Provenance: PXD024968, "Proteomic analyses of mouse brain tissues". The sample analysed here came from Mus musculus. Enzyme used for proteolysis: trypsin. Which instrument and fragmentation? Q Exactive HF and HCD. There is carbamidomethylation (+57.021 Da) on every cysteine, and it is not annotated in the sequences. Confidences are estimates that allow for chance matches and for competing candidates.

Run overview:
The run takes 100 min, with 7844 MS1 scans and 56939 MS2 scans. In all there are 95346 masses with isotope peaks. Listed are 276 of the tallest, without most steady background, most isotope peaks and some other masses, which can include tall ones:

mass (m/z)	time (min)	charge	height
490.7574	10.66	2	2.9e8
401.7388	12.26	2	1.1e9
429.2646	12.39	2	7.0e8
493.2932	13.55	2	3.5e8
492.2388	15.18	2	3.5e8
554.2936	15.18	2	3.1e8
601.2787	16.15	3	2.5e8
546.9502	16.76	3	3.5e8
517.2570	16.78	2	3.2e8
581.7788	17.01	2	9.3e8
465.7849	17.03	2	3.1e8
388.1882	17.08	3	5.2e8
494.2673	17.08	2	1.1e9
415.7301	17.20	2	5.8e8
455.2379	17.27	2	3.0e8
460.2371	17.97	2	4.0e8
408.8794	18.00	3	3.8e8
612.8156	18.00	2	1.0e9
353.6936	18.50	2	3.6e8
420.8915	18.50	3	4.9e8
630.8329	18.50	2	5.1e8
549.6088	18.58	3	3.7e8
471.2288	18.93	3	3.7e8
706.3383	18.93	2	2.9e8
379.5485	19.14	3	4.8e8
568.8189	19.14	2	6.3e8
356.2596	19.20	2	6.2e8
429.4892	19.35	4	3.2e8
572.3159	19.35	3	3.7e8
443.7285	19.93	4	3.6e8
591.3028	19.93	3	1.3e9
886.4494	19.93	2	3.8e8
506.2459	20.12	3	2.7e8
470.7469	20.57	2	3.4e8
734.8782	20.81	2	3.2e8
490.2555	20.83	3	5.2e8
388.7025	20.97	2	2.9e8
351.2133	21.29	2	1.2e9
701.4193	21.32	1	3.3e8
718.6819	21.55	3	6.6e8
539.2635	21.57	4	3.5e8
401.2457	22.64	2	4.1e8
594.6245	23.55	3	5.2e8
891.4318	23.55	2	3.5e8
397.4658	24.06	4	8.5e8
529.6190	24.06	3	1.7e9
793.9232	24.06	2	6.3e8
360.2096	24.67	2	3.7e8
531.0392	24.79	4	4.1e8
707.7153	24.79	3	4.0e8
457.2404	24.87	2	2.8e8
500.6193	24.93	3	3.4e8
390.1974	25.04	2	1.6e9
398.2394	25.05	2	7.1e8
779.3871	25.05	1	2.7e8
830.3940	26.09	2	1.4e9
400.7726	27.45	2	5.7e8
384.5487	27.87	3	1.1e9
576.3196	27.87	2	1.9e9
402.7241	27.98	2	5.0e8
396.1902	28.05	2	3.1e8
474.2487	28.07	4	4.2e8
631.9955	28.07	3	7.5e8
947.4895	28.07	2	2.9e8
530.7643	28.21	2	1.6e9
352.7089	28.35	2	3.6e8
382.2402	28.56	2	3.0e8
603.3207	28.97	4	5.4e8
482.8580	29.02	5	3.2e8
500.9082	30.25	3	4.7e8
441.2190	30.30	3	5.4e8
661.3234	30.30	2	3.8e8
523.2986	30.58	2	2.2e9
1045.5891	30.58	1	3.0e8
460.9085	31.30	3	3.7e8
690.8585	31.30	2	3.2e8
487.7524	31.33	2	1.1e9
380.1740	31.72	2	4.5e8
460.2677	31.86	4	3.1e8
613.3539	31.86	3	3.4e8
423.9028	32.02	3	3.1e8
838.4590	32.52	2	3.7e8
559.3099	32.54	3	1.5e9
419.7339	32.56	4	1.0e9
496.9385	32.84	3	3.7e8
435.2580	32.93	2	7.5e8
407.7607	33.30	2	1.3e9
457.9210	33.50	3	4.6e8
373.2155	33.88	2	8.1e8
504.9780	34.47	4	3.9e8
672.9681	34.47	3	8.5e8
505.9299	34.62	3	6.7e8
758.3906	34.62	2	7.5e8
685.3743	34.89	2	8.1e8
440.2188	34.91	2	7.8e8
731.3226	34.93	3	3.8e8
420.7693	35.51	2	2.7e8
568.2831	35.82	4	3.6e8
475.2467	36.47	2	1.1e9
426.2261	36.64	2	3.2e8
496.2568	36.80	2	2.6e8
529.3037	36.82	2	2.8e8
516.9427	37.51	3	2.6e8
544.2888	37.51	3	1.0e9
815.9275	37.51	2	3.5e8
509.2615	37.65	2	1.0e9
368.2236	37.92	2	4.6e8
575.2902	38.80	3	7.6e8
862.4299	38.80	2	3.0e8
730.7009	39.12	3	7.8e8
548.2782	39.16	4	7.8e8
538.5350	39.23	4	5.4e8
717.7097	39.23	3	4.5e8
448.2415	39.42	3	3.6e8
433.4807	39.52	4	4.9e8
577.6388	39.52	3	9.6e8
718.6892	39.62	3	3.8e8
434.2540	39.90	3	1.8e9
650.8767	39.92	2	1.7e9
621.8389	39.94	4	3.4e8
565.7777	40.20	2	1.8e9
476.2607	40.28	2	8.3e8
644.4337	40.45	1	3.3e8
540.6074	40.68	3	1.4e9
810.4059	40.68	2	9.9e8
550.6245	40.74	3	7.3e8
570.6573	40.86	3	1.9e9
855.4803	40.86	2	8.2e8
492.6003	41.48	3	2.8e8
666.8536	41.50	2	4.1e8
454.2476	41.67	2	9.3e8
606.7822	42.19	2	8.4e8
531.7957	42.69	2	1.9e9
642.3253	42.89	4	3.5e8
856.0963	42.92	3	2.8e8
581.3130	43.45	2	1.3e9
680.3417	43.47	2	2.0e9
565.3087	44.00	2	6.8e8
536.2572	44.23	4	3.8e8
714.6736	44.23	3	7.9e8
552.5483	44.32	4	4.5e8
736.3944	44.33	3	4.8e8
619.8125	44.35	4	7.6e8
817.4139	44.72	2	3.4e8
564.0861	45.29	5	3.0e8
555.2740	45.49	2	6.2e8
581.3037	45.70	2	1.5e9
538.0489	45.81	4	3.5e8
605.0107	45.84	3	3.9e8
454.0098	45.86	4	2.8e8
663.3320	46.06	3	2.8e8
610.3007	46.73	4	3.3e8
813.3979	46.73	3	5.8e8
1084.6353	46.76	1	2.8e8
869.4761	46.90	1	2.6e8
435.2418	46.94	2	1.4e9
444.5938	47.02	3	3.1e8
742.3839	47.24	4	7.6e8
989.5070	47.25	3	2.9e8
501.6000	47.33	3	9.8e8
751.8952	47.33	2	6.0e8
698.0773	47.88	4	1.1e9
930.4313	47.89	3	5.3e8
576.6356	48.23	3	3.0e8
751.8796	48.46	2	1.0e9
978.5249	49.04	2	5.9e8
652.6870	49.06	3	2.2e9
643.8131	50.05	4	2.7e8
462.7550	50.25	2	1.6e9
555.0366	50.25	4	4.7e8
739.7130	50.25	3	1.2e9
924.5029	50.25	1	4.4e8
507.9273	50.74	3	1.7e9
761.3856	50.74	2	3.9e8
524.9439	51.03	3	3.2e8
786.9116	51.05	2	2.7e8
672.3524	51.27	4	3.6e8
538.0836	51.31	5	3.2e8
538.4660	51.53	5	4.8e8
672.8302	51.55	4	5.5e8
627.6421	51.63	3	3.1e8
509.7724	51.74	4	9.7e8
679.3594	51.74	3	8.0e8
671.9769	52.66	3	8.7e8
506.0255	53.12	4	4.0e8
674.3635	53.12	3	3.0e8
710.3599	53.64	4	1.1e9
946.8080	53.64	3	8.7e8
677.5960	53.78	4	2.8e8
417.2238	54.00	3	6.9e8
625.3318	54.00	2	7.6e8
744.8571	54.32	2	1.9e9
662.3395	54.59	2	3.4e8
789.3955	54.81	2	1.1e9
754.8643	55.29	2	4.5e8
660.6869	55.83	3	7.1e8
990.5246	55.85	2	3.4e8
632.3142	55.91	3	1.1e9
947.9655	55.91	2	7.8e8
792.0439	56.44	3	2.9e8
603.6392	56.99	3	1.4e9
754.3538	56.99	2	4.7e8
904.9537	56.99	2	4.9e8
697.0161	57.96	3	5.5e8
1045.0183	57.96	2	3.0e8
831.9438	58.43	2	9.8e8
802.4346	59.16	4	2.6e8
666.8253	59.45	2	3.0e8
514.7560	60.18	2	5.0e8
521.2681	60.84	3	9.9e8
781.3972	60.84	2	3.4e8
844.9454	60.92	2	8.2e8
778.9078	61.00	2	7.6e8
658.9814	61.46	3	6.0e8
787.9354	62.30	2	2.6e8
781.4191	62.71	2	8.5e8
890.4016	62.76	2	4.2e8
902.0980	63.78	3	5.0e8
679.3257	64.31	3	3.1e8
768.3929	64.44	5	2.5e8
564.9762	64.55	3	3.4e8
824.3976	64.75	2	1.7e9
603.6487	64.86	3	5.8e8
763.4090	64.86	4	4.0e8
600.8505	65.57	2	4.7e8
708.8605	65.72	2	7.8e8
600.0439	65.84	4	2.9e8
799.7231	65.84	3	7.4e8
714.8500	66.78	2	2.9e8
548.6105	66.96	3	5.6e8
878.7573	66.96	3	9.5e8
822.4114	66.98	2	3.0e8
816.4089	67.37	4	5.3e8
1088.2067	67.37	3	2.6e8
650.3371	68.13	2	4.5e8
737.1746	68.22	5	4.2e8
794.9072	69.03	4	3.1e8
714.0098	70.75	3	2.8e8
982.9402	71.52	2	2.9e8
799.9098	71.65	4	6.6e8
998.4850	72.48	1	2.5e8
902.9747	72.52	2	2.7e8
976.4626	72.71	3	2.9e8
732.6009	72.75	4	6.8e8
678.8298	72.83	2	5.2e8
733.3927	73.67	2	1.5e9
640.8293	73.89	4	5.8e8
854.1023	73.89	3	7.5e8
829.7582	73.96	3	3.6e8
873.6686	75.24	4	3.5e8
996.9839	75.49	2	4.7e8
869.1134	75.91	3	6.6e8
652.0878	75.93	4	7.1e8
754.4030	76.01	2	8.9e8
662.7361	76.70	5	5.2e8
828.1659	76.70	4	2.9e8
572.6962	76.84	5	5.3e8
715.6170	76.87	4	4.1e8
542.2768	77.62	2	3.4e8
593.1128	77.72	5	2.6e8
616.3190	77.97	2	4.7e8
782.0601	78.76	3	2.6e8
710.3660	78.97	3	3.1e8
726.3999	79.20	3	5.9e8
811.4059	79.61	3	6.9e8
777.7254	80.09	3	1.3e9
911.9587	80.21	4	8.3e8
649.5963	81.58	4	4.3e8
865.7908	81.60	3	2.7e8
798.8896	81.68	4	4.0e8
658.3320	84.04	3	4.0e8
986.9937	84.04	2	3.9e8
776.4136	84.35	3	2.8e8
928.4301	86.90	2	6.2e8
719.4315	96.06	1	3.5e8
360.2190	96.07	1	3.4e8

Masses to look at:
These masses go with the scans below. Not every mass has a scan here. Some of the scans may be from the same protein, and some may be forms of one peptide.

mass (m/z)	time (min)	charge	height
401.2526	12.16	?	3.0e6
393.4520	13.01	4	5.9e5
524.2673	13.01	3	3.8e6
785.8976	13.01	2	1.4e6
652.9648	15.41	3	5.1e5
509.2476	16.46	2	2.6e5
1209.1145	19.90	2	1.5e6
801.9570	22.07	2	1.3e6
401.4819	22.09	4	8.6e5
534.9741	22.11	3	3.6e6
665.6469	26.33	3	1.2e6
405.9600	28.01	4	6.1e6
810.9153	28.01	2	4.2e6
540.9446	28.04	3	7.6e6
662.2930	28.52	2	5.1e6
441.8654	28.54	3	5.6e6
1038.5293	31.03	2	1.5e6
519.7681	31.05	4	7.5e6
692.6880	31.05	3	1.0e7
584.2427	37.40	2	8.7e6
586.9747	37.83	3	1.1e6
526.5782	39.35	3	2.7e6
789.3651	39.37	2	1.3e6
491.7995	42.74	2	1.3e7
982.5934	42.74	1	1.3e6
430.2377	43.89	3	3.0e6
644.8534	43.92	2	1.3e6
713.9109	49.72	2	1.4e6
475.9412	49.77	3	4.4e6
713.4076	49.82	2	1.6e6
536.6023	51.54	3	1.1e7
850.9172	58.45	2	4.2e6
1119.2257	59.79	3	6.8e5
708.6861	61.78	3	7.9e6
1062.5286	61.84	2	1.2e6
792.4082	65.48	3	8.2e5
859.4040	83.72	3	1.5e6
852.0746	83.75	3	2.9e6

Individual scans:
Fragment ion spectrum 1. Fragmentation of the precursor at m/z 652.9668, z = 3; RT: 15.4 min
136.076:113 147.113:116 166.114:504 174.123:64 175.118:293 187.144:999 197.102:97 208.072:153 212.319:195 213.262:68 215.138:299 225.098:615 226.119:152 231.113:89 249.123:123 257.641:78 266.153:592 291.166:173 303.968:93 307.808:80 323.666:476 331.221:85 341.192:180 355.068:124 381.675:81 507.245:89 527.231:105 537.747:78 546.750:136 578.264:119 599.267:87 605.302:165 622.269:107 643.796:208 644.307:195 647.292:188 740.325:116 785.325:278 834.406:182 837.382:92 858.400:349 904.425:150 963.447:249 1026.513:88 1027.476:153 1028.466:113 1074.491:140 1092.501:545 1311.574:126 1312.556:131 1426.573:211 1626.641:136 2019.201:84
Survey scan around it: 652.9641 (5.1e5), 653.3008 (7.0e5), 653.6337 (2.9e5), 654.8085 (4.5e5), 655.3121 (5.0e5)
Ions assigned: 175.118 [y_1 +R], 331.221 [y_2 +R], 166.114 [y_2²⁺], 266.153 [y_4²⁺ +AE], 323.666 [y_5²⁺ +D], 527.231 [y_8²⁺ +YED], 740.325 [y_12²⁺], 578.264 [y_14³⁺ +PR], 225.098 [b_2 +SH], 904.425 [b_8], 1311.574 [b_11 +YED], 1426.573 [b_12 +D], 1626.641 [b_14 +AE], 257.641 [y_4-NH3²⁺], 858.400 [y_14-NH3²⁺], 231.113 [b_4-NH3²⁺], 197.102 [a_2], 647.292 [p-NH3³⁺], 136.076 [Y immonium]
Top hit: SHPRPAEEYEDDAERR
Reliability: probable, 90%

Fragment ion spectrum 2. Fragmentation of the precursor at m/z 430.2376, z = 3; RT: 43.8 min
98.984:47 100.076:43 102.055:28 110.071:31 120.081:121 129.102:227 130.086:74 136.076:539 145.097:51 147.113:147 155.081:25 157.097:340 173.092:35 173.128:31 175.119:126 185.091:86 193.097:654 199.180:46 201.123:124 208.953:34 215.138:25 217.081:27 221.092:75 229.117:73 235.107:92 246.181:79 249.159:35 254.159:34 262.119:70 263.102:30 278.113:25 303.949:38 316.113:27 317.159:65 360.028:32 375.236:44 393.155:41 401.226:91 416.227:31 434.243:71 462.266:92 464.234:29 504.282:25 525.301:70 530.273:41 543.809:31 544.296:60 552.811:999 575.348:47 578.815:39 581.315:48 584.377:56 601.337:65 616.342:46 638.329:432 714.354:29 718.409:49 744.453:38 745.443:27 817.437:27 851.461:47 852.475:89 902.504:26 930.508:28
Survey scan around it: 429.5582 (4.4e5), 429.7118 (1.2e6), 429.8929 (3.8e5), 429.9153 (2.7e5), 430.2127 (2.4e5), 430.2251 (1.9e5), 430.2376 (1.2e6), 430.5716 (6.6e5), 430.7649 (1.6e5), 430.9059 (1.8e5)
Ions assigned: 175.119 [y_1 +R], 375.236 [y_3 +SL], 462.266 [y_4 +S], 575.348 [y_5 +L], 851.461 [y_7 +FE], 504.282 [y_8²⁺ +R], 552.811 [y_9²⁺ +P], 601.337 [y_10²⁺ +P], 401.226 [y_10³⁺], 185.091 [b_2 +SP], 714.354 [b_6], 543.809 [y_9-H2O²⁺], 544.296 [y_9-NH3²⁺], 157.097 [a_2], 530.273 [PRFE internal], 102.055 [E immonium], 120.081 [F immonium]
Top hit: SPPRFELSSLR
Reliability: confident, 99%

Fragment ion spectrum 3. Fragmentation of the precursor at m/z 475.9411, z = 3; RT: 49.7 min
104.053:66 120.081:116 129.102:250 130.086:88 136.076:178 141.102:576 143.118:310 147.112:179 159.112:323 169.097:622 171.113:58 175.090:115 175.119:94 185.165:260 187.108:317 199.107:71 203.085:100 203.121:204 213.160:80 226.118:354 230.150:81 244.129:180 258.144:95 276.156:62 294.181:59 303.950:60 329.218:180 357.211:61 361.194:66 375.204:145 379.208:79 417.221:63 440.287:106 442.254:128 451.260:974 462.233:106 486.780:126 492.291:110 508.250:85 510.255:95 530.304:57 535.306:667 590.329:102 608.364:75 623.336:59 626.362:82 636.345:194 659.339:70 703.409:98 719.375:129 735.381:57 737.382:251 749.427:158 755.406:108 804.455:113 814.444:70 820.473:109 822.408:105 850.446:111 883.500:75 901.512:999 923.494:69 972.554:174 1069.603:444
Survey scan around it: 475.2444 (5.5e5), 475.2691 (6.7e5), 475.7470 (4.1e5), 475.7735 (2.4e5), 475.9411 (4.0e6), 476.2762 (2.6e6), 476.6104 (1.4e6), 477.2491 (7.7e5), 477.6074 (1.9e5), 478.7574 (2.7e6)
Ions assigned: 147.112 [y_1 +K], 276.156 [y_2 +E], 462.233 [y_3 +W], 590.329 [y_4 +K], 703.409 [y_5 +L], 804.455 [y_6 +T], 901.512 [y_7 +P], 451.260 [y_7²⁺], 972.554 [y_8 +A], 486.780 [y_8²⁺], 1069.603 [y_9 +P], 535.306 [y_9²⁺], 187.108 [b_2 +VS], 244.129 [b_3 +G], 357.211 [b_4 +I], 129.102 [y_1-H2O], 130.086 [y_1-NH3], 258.144 [y_2-H2O], 883.500 [y_7-H2O], 442.254 [y_7-H2O²⁺], 169.097 [b_2-H2O], 226.118 [b_3-H2O], 159.112 [a_2], 329.218 [a_4], 143.118 [GI-CO internal], 171.113 [GI internal], 199.107 [PT internal], 440.287 [PTLK internal], 626.362 [PTLKW internal], 755.406 [PTLKWE internal]
Top hit: VSGIPAPTLKWEK
Reliability: confident, 99%

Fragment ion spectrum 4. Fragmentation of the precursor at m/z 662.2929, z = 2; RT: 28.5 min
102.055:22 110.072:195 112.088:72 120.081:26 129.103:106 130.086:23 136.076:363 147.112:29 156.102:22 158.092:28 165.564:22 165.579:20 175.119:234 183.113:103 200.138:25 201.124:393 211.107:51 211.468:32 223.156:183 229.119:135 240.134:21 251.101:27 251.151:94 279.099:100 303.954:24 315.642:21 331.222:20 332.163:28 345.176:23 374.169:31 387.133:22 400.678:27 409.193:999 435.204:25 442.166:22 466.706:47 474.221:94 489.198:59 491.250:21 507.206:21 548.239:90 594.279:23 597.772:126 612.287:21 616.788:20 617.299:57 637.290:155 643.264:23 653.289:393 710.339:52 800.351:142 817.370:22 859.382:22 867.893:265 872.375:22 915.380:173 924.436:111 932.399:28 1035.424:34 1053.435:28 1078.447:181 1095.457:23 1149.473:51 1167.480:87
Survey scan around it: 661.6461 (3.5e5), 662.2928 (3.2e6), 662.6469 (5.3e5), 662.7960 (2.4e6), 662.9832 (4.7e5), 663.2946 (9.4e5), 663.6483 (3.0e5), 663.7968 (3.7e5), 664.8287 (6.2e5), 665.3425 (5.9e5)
Ions assigned: 175.119 [y_1 +R], 331.222 [y_2 +R], 491.250 [y_3 +C], 817.370 [y_5 +YY], 409.193 [y_5²⁺], 932.399 [y_6 +D], 466.706 [y_6²⁺], 1095.457 [y_7 +Y], 548.239 [y_7²⁺], 597.772 [y_8²⁺ +V], 229.119 [b_2 +EV], 507.206 [b_4 +YD], 1149.473 [b_8], 158.092 [y_1-NH3], 474.221 [y_3-NH3], 637.290 [y_4-NH3], 800.351 [y_5-NH3], 400.678 [y_5-NH3²⁺], 915.380 [y_6-NH3], 1078.447 [y_7-NH3], 211.107 [b_2-H2O], 374.169 [b_3-H2O], 489.198 [b_4-H2O], 102.055 [a_1], 201.124 [a_2], 653.289 [p-H2O²⁺], 251.101 [YD-CO internal], 279.099 [YD internal], 643.264 [YYCR internal], 112.088 [R-NH3 immonium], 136.076 [Y immonium]
Top hit: EVYDYYCRR
Reliability: confident, 99%

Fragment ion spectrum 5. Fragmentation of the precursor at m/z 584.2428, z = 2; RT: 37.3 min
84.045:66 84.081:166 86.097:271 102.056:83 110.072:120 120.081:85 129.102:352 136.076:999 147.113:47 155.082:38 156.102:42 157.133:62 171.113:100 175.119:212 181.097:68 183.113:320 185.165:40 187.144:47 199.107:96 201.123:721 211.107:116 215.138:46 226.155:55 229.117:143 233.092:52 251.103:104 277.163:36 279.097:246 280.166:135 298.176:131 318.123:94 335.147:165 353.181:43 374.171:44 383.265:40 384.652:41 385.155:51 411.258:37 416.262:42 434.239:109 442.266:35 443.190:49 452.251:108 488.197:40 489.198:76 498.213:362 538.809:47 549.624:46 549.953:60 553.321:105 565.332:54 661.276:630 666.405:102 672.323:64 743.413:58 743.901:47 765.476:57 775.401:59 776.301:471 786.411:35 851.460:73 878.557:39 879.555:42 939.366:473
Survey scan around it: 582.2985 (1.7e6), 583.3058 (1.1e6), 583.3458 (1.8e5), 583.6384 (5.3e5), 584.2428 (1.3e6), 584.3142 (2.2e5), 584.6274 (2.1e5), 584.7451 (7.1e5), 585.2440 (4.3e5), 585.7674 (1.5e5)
Against scan 4, this peptide measures about 156.10 Da lighter. Shared peaks include that scan's b_2 and y_1. Moved by the same mass: scan 4's y_3 to 335.147 (y_2 here), y_5 to 661.276 (y_4 here), y_6 to 776.301 (y_5 here), y_7 to 939.366 (y_6 here).
Ions assigned: 175.119 [y_1 +R], 335.147 [y_2 +C], 498.213 [y_3 +Y], 661.276 [y_4 +Y], 776.301 [y_5 +D], 939.366 [y_6 +Y], 229.117 [b_2 +EV], 318.123 [y_2-NH3], 211.107 [b_2-H2O], 374.171 [b_3-H2O], 489.198 [b_4-H2O], 102.056 [a_1], 201.123 [a_2], 251.103 [YD-CO internal], 279.097 [YD internal], 84.045 [E-H2O immonium], 136.076 [Y immonium]
Top hit: EVYDYYCR
Reliability: confident, 99%
Probably co-isolated: TPGAM(ox)EHELVLHQLR [z=3] - 199.107 [b_2], 416.262 [y_3], 553.321 [y_4], 666.405 [y_5], 765.476 [y_6], 878.557 [y_7]

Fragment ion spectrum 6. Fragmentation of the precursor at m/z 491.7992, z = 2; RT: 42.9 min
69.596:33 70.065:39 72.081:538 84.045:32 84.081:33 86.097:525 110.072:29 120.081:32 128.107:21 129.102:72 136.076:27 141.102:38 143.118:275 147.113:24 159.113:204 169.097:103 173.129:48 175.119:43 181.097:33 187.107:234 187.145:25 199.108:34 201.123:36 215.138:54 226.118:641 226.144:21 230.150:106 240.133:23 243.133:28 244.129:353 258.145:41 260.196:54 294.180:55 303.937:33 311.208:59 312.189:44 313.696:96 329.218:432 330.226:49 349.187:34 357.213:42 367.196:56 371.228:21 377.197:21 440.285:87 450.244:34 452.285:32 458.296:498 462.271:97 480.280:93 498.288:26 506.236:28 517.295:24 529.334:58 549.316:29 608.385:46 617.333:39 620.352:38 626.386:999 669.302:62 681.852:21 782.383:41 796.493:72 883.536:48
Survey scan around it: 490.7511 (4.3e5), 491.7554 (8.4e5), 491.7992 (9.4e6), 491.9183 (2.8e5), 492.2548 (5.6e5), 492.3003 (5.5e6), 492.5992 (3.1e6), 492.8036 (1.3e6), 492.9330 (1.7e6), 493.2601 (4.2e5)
Compared with scan 3, this peptide measures about 443.22 Da lighter. The peaks in common include scan 3's b_2, b_3, b_4 and y_1. Shifted by that mass, divided by the ion's charge: scan 3's y_5 to 260.196 (y_2 here), y_7 to 458.296 (y_4 here), y_8 to 529.334 (y_5 here), y_9 to 626.386 (y_6 here), y_9²⁺ to 313.696 (y_6²⁺ here).
Ions assigned: 147.113 [y_1 +K], 260.196 [y_2 +L], 458.296 [y_4 +PT], 529.334 [y_5 +A], 626.386 [y_6 +P], 313.696 [y_6²⁺], 796.493 [y_8 +GI], 187.107 [b_2 +VS], 244.129 [b_3 +G], 357.213 [b_4 +I], 129.102 [y_1-H2O], 440.285 [y_4-H2O], 169.097 [b_2-H2O], 226.118 [b_3-H2O], 159.113 [a_2], 329.218 [a_4], 181.097 [PT-H2O internal], 187.145 [TL-CO internal], 199.108 [PT internal], 215.138 [TL internal], 240.133 [SGI-H2O internal], 258.145 [SGI internal], 294.180 [PTL-H2O internal], 312.189 [PTL internal], 367.196 [PAPT internal], 480.280 [PAPTL internal], 70.065 [P immonium], 72.081 [V immonium], 84.081 [K-NH3 immonium], 86.097 [L/I immonium]
Top hit: VSGIPAPTLK
Reliability: confident, 99%

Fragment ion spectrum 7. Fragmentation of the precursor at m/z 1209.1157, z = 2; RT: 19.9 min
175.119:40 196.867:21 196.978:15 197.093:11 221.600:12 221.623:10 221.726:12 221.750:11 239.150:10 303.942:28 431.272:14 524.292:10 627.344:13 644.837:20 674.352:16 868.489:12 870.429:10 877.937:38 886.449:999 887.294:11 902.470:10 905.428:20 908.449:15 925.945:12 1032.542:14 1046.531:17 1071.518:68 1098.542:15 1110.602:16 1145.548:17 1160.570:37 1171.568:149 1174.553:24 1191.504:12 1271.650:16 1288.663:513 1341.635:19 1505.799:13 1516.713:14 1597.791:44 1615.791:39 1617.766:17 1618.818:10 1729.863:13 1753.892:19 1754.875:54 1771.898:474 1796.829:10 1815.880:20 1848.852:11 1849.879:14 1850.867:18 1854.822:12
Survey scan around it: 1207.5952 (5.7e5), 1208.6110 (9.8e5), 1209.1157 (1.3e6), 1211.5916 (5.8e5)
Ions assigned: no ion series assigned
Top hit: no peptide assigned

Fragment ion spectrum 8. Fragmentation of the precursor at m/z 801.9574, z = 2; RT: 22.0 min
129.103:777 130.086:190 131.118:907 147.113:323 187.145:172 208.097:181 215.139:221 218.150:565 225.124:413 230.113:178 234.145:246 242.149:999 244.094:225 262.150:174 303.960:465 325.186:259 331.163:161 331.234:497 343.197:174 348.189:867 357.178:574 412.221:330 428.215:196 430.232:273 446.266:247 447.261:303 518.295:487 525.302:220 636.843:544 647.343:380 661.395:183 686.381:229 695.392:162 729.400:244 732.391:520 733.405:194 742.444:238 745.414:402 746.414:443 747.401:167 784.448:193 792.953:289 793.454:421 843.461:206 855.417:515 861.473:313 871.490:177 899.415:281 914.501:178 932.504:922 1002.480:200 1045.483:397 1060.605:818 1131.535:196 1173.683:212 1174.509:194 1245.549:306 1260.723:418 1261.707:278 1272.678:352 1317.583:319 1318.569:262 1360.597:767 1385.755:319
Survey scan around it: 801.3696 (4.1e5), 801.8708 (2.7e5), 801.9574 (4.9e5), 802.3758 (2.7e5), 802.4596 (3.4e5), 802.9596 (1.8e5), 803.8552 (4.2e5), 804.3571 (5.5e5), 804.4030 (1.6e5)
Ions assigned: 147.113 [y_1 +K], 218.150 [y_2 +A], 331.234 [y_3 +I], 446.266 [y_4 +D], 661.395 [y_6 +SK], 861.473 [y_8 +EA], 932.504 [y_9 +A], 1060.605 [y_10 +K], 1173.683 [y_11 +L], 1260.723 [y_12 +S], 745.414 [y_14²⁺ +TQ], 215.139 [b_2 +IT], 343.197 [b_3 +Q], 430.232 [b_4 +S], 742.444 [b_7 +LKA], 871.490 [b_8 +E], 1272.678 [b_12], 636.843 [b_12²⁺], 1385.755 [b_13 +I], 129.103 [y_1-H2O], 130.086 [y_1-NH3], 843.461 [y_8-H2O], 914.501 [y_9-H2O], 686.381 [y_13-NH3²⁺], 325.186 [b_3-H2O], 412.221 [b_4-H2O], 525.302 [b_5-H2O], 187.145 [a_2], 792.953 [p-H2O²⁺], 230.113 [TQ internal], 331.163 [SKD internal], 793.454 [p-H2O²⁺ M+1]
Top hit: ITQSLKAEASKDIAK
Reliability: confident, 99%

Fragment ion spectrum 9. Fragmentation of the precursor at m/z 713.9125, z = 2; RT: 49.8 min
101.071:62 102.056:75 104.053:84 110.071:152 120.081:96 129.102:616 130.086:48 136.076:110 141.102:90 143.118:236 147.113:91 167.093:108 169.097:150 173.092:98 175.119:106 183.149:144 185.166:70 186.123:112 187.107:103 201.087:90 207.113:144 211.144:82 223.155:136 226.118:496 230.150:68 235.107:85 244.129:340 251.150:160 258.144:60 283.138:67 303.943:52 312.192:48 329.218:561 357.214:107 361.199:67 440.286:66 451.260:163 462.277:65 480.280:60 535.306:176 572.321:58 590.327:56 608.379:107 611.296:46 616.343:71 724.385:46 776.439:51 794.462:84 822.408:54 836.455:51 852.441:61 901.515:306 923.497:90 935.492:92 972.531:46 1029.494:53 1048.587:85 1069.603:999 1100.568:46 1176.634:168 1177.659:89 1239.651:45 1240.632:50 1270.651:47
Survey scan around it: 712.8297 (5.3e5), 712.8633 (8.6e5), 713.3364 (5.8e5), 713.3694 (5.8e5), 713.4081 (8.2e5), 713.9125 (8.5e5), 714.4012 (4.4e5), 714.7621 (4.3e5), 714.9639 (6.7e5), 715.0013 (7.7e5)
Ions assigned: 147.113 [y_1 +K], 590.327 [y_4 +KWE], 901.515 [y_7 +PTL], 451.260 [y_7²⁺], 1069.603 [y_9 +PA], 535.306 [y_9²⁺], 187.107 [b_2 +VS], 244.129 [b_3 +G], 357.214 [b_4 +I], 129.102 [y_1-H2O], 130.086 [y_1-NH3], 258.144 [y_2-H2O], 572.321 [y_4-H2O], 169.097 [b_2-H2O], 226.118 [b_3-H2O], 329.218 [a_4], 312.192 [PTL internal], 440.286 [PTLK internal], 480.280 [PAPTL internal], 608.379 [PAPTLK internal], 102.056 [E immonium]
Top hit: VSGIPAPTLKWEK with an M+1 precursor
Reliability: confident, 99%

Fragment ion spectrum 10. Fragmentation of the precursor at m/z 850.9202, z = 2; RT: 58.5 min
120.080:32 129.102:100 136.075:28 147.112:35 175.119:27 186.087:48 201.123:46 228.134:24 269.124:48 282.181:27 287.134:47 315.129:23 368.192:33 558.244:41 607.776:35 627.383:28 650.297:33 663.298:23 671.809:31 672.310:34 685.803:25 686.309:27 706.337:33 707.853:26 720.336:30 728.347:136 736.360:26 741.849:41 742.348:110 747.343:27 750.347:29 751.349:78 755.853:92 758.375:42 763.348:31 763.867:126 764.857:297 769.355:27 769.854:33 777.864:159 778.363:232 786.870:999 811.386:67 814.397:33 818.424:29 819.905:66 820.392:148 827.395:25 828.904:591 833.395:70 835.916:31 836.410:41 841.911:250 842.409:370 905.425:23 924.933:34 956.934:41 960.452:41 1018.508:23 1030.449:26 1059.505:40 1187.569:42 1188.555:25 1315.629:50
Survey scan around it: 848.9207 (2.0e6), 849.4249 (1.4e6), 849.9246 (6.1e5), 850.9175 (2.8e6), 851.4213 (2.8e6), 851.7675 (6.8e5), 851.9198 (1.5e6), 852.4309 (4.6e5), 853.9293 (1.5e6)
Ions assigned: no ion series assigned
Top hit: not identified

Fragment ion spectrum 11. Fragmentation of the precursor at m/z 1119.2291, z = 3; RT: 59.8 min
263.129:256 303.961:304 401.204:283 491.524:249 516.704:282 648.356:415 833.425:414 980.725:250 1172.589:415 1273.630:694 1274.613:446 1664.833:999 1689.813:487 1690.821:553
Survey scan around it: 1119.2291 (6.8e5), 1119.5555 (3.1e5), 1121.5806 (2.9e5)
Ions assigned: 1664.833 [y_16], 401.204 [b_4], 1172.589 [b_11], 1273.630 [b_12 +T], 1689.813 [b_15 +WTE], 1690.821 [b_15 M+1]
Top hit: VSDVSRDSVNLTWTEPASDGGSKVTNYIVEK with an M+2 precursor
Reliability: possible, 55%
Other candidates: other (possible, 45%)

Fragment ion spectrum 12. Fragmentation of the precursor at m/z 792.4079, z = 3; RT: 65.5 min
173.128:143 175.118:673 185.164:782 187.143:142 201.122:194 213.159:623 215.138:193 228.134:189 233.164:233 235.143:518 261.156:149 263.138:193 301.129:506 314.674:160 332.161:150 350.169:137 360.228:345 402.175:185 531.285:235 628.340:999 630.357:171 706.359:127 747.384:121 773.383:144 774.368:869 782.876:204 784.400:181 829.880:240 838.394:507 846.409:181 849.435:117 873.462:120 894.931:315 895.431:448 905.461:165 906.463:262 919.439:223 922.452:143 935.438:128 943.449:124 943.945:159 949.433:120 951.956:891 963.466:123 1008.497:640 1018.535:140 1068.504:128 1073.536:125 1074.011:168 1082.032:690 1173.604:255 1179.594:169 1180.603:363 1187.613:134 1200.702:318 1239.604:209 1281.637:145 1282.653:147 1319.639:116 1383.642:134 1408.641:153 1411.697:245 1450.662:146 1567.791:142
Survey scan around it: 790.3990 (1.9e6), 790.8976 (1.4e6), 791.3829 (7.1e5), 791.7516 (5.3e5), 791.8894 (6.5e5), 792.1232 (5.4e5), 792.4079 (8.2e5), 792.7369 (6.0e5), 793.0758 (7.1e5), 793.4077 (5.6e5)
Ions assigned: 175.118 [y_1 +R], 774.368 [y_13²⁺], 838.394 [y_14²⁺ +Q], 894.931 [y_15²⁺ +L], 951.956 [y_16²⁺ +N], 1008.497 [y_17²⁺ +L], 1082.032 [y_18²⁺ +F], 213.159 [b_2 +LV], 360.228 [b_3 +F], 829.880 [y_14-NH3²⁺], 943.449 [y_16-NH3²⁺], 185.164 [a_2], 173.128 [SL-CO internal], 201.122 [SL internal], 228.134 [LN internal], 895.431 [y_15²⁺ M+1], 943.945 [y_16-NH3²⁺ M+1]
Top hit: LVFLNLQGNSLCQEEGIRER
Reliability: probable, 90%

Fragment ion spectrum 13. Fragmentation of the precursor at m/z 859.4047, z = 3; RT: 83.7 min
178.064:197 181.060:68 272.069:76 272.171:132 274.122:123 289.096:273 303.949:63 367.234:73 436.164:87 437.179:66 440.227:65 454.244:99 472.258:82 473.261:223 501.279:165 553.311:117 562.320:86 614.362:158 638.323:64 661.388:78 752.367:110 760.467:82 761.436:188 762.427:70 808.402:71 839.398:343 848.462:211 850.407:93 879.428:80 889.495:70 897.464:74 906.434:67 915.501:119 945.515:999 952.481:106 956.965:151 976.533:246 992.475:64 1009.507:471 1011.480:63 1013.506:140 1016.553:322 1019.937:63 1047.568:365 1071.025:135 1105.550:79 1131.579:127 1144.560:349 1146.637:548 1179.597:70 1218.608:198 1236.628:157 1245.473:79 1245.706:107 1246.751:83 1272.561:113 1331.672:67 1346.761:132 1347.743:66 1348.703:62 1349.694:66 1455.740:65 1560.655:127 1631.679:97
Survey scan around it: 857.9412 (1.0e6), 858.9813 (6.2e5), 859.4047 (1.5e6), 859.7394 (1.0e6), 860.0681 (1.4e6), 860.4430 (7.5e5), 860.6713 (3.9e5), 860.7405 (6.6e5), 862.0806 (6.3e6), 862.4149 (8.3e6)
Ions assigned: 272.171 [y_2 +PR], 501.279 [y_4 +TQ], 614.362 [y_5 +I], 761.436 [y_6 +F], 848.462 [y_7 +S], 945.515 [y_8 +P], 473.261 [y_8²⁺], 1016.553 [y_9 +A], 1131.579 [y_10 +D], 1218.608 [y_11 +S], 906.434 [y_16²⁺], 956.965 [y_17²⁺ +T], 1013.506 [y_18²⁺ +L], 1071.025 [y_19²⁺ +D], 1144.560 [y_20²⁺ +F], 289.096 [b_2 +CQ], 436.164 [b_3 +F], 1560.655 [b_13], 1631.679 [b_14 +A], 272.069 [b_2-NH3]
Top hit: CQFDLTLSEELSDAPSFITQPR with a sodium ion in place of a proton (+21.982 Da) (unlocalised)
Reliability: probable, 90%

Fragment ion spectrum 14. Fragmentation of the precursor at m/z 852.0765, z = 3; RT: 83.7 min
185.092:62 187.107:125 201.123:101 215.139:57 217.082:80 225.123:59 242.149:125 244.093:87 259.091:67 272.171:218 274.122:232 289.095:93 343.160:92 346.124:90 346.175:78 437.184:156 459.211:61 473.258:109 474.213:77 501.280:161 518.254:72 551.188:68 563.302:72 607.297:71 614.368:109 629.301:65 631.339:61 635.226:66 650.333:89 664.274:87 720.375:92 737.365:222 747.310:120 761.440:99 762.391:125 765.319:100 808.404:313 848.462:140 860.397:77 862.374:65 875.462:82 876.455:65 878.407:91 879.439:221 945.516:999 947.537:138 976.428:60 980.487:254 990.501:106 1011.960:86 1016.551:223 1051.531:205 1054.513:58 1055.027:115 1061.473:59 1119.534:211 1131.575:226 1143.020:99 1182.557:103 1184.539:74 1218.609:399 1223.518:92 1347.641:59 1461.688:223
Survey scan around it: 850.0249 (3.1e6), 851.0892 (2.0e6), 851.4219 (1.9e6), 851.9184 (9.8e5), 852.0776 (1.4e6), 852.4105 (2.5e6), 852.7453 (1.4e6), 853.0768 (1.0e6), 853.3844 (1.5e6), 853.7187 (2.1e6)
Relative to scan 13, this peptide measures about 21.98 Da lighter. Recurring here: that scan's y_5, y_6, y_7, y_8, y_8²⁺, y_9, y_10 and y_11.
Ions assigned: 272.171 [y_2 +PR], 501.280 [y_4 +TQ], 614.368 [y_5 +I], 761.440 [y_6 +F], 848.462 [y_7 +S], 945.516 [y_8 +P], 473.258 [y_8²⁺], 1016.551 [y_9 +A], 1131.575 [y_10 +D], 1218.609 [y_11 +S], 289.095 [b_2 +CQ], 551.188 [b_4 +FD], 664.274 [b_5 +L], 765.319 [b_6 +T], 878.407 [b_7 +L], 1223.518 [b_10 +SEE], 1051.531 [y_19-NH3²⁺], 747.310 [b_6-H2O], 860.397 [b_7-H2O], 185.092 [PS internal], 201.123 [LS internal], 215.139 [LT internal], 217.082 [SE internal], 259.091 [EE internal], 346.124 [SEE internal], 459.211 [LSEE internal]
Top hit: CQFDLTLSEELSDAPSFITQPR
Reliability: confident, 99%

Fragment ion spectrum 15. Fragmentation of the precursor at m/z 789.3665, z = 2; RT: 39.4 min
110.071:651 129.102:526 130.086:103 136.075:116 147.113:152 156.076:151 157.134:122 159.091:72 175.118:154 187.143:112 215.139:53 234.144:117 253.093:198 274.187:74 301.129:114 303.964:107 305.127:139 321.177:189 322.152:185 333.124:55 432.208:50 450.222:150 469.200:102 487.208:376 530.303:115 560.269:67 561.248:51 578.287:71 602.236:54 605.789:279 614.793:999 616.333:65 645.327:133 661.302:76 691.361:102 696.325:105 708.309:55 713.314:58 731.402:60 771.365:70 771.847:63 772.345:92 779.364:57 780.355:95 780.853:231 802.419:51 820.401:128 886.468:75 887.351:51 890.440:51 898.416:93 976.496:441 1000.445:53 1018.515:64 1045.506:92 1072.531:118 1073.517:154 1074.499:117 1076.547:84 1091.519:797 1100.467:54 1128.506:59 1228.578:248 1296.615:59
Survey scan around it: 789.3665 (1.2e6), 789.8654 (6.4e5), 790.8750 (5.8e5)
Ions assigned: 147.113 [y_1 +K], 234.144 [y_2 +S], 321.177 [y_3 +S], 450.222 [y_4 +E], 691.361 [y_6 +LQ], 820.401 [y_7 +E], 976.496 [y_9 +GV], 1091.519 [y_10 +N(deam)], 1228.578 [y_11 +H], 614.793 [y_11²⁺], 696.325 [y_12²⁺ +Y], 487.208 [b_3 +WYH], 602.236 [b_4 +N(deam)], 1000.445 [b_8], 1128.506 [b_9 +Q], 129.102 [y_1-H2O], 130.086 [y_1-NH3], 432.208 [y_4-H2O], 560.269 [y_5-H2O], 561.248 [y_5-NH3], 1073.517 [y_10-H2O], 1074.499 [y_10-NH3], 605.789 [y_11-H2O²⁺], 469.200 [b_3-H2O], 322.152 [a_2], 780.355 [p-H2O²⁺], 780.853 [p-NH3²⁺], 253.093 [HN(deam) internal], 301.129 [YH internal], 110.071 [H immonium], 136.075 [Y immonium], 159.091 [W immonium]
Top hit: WYHN(deam)GVELQESSK
Reliability: confident, 99%

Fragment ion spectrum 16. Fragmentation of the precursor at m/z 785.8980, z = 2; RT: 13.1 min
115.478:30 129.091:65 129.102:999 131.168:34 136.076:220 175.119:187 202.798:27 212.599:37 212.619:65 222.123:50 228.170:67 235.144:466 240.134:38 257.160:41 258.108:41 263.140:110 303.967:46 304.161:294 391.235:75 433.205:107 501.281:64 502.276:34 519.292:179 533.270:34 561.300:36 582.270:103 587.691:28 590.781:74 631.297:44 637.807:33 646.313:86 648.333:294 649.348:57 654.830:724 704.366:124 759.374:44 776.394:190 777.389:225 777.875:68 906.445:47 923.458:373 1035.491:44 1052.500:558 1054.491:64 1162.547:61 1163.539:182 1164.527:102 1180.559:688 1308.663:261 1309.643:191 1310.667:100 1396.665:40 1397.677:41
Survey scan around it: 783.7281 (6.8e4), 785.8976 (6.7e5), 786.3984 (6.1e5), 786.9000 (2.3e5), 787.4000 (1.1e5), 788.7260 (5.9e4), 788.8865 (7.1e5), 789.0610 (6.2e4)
Ions assigned: 175.119 [y_1 +R], 304.161 [y_2 +E], 433.205 [y_3 +E], 561.300 [y_4 +K], 776.394 [y_6 +QS], 1052.500 [y_8 +EF], 1180.559 [y_9 +Q], 590.781 [y_9²⁺], 1308.663 [y_10 +K], 654.830 [y_10²⁺], 704.366 [y_11²⁺ +V], 263.140 [b_2 +YV], 391.235 [b_3 +K], 519.292 [b_4 +Q], 648.333 [b_5 +E], 923.458 [b_7 +FQ], 1396.665 [b_11], 759.374 [y_6-NH3], 1162.547 [y_9-H2O], 1163.539 [y_9-NH3], 582.270 [y_9-NH3²⁺], 646.313 [y_10-NH3²⁺], 501.281 [b_4-H2O], 906.445 [b_7-NH3], 235.144 [a_2], 777.389 [p-NH3²⁺], 228.170 [VK internal], 257.160 [KQ internal], 258.108 [QE internal], 533.270 [KQEF internal], 136.076 [Y immonium], 1397.677 [b_11 M+1]
Top hit: YVKQEFQSKEER
Reliability: confident, 99%

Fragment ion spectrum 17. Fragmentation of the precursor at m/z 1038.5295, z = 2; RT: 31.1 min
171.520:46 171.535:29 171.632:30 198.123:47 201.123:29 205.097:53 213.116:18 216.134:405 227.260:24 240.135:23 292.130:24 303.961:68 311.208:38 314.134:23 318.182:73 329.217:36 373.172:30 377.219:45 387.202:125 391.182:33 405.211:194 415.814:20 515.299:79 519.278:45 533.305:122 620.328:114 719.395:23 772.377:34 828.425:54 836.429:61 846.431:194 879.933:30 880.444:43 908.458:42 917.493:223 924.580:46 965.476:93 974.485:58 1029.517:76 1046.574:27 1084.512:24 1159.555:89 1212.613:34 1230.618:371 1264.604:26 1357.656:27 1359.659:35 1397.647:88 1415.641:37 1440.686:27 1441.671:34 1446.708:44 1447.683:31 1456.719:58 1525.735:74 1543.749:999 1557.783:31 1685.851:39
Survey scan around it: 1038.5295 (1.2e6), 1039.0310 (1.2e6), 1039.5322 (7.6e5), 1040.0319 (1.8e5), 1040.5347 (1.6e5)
Ions assigned: 391.182 [y_3 +EDK], 519.278 [y_4 +K], 620.328 [y_5 +T], 719.395 [y_6 +V], 917.493 [y_8 +PT], 1230.618 [y_11 +PSE], 1359.659 [y_12 +E], 1446.708 [y_13 +S], 1543.749 [y_14 +P], 772.377 [y_14²⁺], 836.429 [y_15²⁺ +K], 879.933 [y_16²⁺ +S], 205.097 [b_2 +FG], 318.182 [b_3 +L], 405.211 [b_4 +S], 533.305 [b_5 +K], 846.431 [b_8 +PSE], 1159.555 [b_11 +PSE], 1357.656 [b_13 +PT], 1456.719 [b_14 +V], 1557.783 [b_15 +T], 1685.851 [b_16 +K], 965.476 [b_18²⁺ +ED], 373.172 [y_3-H2O], 1212.613 [y_11-H2O], 1525.735 [y_14-H2O], 387.202 [b_4-H2O], 515.299 [b_5-H2O], 828.425 [b_8-H2O], 377.219 [a_4], 1029.517 [p-H2O²⁺], 198.123 [SK-H2O internal], 201.123 [LS internal], 216.134 [SK internal], 311.208 [LSK-H2O internal], 314.134 [PSE internal], 329.217 [LSK internal]
Top hit: FGLSKPSEPSEPTVTKEDK
Reliability: confident, 99%

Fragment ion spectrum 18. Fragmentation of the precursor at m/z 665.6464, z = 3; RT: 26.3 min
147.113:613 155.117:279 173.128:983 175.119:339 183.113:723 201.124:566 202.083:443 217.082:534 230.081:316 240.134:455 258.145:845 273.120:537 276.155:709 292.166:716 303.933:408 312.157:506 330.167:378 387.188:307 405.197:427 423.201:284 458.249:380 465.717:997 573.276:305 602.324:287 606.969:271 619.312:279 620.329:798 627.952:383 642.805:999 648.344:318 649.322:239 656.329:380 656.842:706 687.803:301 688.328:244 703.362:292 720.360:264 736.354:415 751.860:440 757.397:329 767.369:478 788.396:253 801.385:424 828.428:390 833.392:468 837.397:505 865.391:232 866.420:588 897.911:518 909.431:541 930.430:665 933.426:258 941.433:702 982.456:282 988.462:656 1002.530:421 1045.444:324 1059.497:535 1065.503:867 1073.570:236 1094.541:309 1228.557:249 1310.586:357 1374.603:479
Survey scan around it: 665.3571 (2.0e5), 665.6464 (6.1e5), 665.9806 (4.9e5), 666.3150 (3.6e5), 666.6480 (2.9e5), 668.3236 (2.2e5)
Ions assigned: 147.113 [y_1 +K], 276.155 [y_2 +E], 405.197 [y_3 +E], 620.329 [y_5 +SK], 767.369 [y_6 +M(ox)], 930.430 [y_7 +Y], 465.717 [y_7²⁺], 1045.444 [y_8 +D], 1374.603 [y_11 +SEL], 687.803 [y_11²⁺], 751.860 [y_12²⁺ +K], 833.392 [y_13²⁺ +Y], 897.911 [y_14²⁺ +E], 941.433 [y_15²⁺ +S], 627.952 [y_15³⁺], 201.124 [b_2 +LS], 330.167 [b_3 +E], 837.397 [b_7], 1065.503 [b_9 +LD], 1228.557 [b_10 +Y], 258.145 [y_2-H2O], 387.188 [y_3-H2O], 602.324 [y_5-H2O], 703.362 [y_6-CH4SO], 1094.541 [y_9-CH4SO], 801.385 [y_13-CH4SO²⁺], 909.431 [y_15-CH4SO²⁺], 183.113 [b_2-H2O], 312.157 [b_3-H2O], 173.128 [a_2], 217.082 [SE internal], 292.166 [YK internal]
Top hit: LSEYKSELDYM(ox)SKEEK
Reliability: confident, 99%

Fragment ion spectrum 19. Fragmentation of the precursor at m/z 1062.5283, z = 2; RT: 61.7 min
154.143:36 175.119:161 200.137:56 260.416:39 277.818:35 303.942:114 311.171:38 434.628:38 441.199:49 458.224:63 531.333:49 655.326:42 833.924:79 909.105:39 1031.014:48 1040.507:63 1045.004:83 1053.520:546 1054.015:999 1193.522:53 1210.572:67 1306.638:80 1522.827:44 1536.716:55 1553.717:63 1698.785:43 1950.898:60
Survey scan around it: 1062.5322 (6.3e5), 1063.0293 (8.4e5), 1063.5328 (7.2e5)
Ions assigned: 175.119 [y_1 +R], 531.333 [y_4 +ISR], 1210.572 [y_9], 1553.717 [y_12 +TEI], 833.924 [y_13²⁺ +I], 458.224 [b_4], 1193.522 [y_9-NH3], 1306.638 [y_10-NH3], 1536.716 [y_12-NH3], 311.171 [b_3-H2O], 441.199 [b_4-NH3], 655.326 [b_6-NH3], 200.137 [a_2], 1053.520 [p-H2O²⁺], 1054.015 [p-NH3²⁺]
Top hit: QVTEITEIEEEYEISRR
Reliability: probable, 90%

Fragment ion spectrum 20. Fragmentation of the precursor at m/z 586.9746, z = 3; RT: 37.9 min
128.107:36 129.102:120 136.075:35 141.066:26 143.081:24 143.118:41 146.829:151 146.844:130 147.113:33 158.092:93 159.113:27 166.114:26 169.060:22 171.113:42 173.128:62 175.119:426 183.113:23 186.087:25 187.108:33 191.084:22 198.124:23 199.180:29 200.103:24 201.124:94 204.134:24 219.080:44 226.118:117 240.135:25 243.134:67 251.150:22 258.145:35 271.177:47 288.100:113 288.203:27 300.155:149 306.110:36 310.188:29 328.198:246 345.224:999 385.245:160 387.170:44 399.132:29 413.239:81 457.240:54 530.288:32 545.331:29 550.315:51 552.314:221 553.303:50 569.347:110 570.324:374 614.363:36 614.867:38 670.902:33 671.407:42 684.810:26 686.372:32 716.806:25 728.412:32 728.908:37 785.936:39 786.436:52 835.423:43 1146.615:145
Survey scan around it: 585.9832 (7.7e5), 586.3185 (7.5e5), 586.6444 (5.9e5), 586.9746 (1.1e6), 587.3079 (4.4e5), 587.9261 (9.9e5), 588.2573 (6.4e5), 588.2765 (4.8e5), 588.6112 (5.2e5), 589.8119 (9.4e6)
Ions assigned: 147.113 [y_1 +K], 204.134 [y_2 +G], 835.423 [y_7], 1146.615 [y_10 +PTI], 686.372 [y_12²⁺ +PQ], 201.124 [b_2 +VT], 258.145 [b_3 +G], 129.102 [y_1-H2O], 187.108 [y_2-NH3], 530.288 [y_5-H2O], 183.113 [b_2-H2O], 240.135 [b_3-H2O], 173.128 [a_2]
Top hit: VTGEPQPTITWTKDGK with an M+1 precursor
Reliability: probable, 90%

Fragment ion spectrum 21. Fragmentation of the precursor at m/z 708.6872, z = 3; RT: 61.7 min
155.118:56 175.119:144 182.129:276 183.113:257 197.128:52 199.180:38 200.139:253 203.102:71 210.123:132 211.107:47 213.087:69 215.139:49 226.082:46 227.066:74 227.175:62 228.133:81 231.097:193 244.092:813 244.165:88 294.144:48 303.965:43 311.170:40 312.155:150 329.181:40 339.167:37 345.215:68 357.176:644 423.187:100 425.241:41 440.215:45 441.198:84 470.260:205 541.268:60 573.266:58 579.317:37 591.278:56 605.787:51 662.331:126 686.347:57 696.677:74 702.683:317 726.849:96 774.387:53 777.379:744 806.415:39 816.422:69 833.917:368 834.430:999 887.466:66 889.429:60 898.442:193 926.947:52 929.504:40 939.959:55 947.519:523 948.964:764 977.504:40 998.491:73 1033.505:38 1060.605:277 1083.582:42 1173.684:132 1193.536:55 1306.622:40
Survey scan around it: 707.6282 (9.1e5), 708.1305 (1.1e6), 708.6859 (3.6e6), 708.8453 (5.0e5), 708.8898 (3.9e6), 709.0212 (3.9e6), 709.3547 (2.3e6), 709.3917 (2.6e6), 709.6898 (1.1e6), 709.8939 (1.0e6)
Ions assigned: 175.119 [y_1 +R], 541.268 [y_8²⁺], 605.787 [y_9²⁺ +E], 662.331 [y_10²⁺ +I], 726.849 [y_11²⁺ +E], 777.379 [y_12²⁺ +T], 833.917 [y_13²⁺ +I], 898.442 [y_14²⁺ +E], 948.964 [y_15²⁺ +T], 998.491 [y_16²⁺ +V], 228.133 [b_2 +QV], 329.181 [b_3 +T], 806.415 [y_6-NH3], 1193.536 [y_9-NH3], 1306.622 [y_10-NH3], 889.429 [y_14-H2O²⁺], 939.959 [y_15-H2O²⁺], 210.123 [b_2-H2O], 211.107 [b_2-NH3], 311.170 [b_3-H2O], 312.155 [b_3-NH3], 440.215 [b_4-H2O], 441.198 [b_4-NH3], 200.139 [a_2], 702.683 [p-H2O³⁺], 197.128 [IT-H2O internal], 203.102 [TE-CO internal], 213.087 [TE-H2O internal], 215.139 [IT internal], 231.097 [TE internal]
Top hit: QVTEITEIEEEYEISRR
Reliability: confident, 99%

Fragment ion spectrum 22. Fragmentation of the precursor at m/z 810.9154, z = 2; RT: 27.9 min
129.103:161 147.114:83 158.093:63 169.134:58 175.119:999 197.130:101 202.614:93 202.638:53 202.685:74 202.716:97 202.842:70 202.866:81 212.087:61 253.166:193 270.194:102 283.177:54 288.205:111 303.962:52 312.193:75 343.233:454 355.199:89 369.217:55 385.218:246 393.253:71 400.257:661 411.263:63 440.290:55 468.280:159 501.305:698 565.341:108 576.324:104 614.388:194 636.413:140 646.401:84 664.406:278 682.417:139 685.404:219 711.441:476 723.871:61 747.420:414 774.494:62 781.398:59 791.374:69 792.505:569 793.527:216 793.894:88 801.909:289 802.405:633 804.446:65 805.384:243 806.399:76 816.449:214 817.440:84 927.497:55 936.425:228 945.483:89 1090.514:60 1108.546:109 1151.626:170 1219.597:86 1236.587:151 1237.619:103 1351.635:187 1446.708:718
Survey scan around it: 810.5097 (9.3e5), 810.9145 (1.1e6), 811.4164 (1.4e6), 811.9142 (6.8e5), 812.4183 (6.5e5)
Ions assigned: 175.119 [y_1 +R], 685.404 [y_6], 816.449 [y_7 +M], 945.483 [y_8 +E], 1108.546 [y_9 +Y], 1351.635 [y_11 +DQ], 270.194 [b_2 +IR], 385.218 [b_3 +D], 805.384 [b_6 +QYE], 936.425 [b_7 +M], 1090.514 [b_9 +PG], 1446.708 [b_12 +KLD], 158.093 [y_1-NH3], 253.166 [b_2-NH3], 801.909 [p-H2O²⁺], 802.405 [p-NH3²⁺], 283.177 [PGK internal]
Top hit: IRDQYEMPGKLDR
Reliability: confident, 99%

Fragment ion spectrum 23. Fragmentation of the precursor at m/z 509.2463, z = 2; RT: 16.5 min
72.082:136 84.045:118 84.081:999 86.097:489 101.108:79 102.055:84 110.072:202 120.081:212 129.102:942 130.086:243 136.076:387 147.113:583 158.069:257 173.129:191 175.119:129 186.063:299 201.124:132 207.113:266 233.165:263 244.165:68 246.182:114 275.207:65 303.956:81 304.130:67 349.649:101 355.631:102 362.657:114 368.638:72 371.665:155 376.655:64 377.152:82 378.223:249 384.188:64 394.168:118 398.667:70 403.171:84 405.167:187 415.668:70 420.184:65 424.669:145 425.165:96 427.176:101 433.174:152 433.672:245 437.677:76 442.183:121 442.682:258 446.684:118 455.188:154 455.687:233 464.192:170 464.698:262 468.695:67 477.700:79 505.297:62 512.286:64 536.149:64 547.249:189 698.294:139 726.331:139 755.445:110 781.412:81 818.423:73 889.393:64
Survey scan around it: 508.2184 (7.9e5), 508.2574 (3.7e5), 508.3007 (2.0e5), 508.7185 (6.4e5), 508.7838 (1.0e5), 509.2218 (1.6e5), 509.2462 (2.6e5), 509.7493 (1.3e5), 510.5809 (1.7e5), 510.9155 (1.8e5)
Ions assigned: 147.113 [y_1 +K], 726.331 [y_6], 889.393 [y_7 +Y], 129.102 [y_1-H2O], 130.086 [y_1-NH3], 101.108 [a_1], 84.045 [E-H2O immonium], 84.081 [K-NH3 immonium], 102.055 [E immonium], 120.081 [F immonium], 136.076 [Y immonium]
Top hit: KYTFESDK
Reliability: probable, 90%

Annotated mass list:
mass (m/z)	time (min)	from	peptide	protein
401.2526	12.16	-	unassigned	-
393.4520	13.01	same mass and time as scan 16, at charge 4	YVKQEFQSKEER	Ttn
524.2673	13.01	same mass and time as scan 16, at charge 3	YVKQEFQSKEER	Ttn
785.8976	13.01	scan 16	YVKQEFQSKEER	Ttn
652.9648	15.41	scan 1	SHPRPAEEYEDDAERR	Ttn
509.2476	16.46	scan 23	KYTFESDK	Ttn
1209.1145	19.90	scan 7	unassigned	-
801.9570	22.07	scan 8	ITQSLKAEASKDIAK	Ttn
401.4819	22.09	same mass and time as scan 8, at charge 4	ITQSLKAEASKDIAK	Ttn
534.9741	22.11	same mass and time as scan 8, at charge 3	ITQSLKAEASKDIAK	Ttn
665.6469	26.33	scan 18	LSEYKSELDYM(ox)SKEEK	Ttn
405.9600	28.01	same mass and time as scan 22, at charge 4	IRDQYEMPGKLDR	Ttn
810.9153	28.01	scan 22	IRDQYEMPGKLDR	Ttn
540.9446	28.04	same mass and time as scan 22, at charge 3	IRDQYEMPGKLDR	Ttn
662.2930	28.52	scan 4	EVYDYYCRR	Ttn
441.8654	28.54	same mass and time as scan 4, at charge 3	EVYDYYCRR	Ttn
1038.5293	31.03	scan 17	FGLSKPSEPSEPTVTKEDK	Ttn
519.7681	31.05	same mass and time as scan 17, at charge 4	FGLSKPSEPSEPTVTKEDK	Ttn
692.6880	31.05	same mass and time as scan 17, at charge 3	FGLSKPSEPSEPTVTKEDK	Ttn
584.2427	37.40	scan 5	EVYDYYCR	Ttn
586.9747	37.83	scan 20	VTGEPQPTITWTKDGK with an M+1 precursor	Ttn
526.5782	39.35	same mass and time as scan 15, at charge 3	WYHN(deam)GVELQESSK	Ttn
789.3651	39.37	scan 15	WYHN(deam)GVELQESSK	Ttn
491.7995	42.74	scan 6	VSGIPAPTLK	Ttn
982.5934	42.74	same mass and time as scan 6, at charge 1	VSGIPAPTLK	Ttn
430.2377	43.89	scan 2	SPPRFELSSLR	Ttn
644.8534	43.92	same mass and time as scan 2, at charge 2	SPPRFELSSLR	Ttn
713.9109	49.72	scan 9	VSGIPAPTLKWEK with an M+1 precursor	Ttn
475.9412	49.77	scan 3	VSGIPAPTLKWEK	Ttn
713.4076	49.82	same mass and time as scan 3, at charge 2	VSGIPAPTLKWEK	Ttn
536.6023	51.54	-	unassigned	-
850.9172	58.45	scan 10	unassigned	-
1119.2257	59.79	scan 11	VSDVSRDSVNLTWTEPASDGGSKVTNYIVEK with an M+2 precursor (uncertain)	Ttn, if the peptide is right
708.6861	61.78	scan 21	QVTEITEIEEEYEISRR	Ttn
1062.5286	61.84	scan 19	QVTEITEIEEEYEISRR	Ttn
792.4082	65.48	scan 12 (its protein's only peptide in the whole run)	LVFLNLQGNSLCQEEGIRER	Rabggta (rests on one peptide)
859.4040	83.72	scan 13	CQFDLTLSEELSDAPSFITQPR and a sodium ion in place of a proton (+21.982 Da), position not fixed by the fragments	Ttn
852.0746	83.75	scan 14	CQFDLTLSEELSDAPSFITQPR	Ttn

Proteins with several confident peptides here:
- Scans 1, 2, 3, 4, 5, 6, 8, 9, 13, 14, 15, 16, 17, 18, 19, 20, 21, 22 and 23: 16 peptides of Titin (Ttn, A2ASS6). These scans cover residues 32989-33007, 33452-33460, 33526-33533, 33606-33618, 33678-33689, 33794-33806, 33920-33930, 34004-34019, 34029-34045, 34081-34096, 34196-34208, 34509-34523, 34664-34679 and 34909-34930 of its 35213 residues. Scan 11 may belong here too.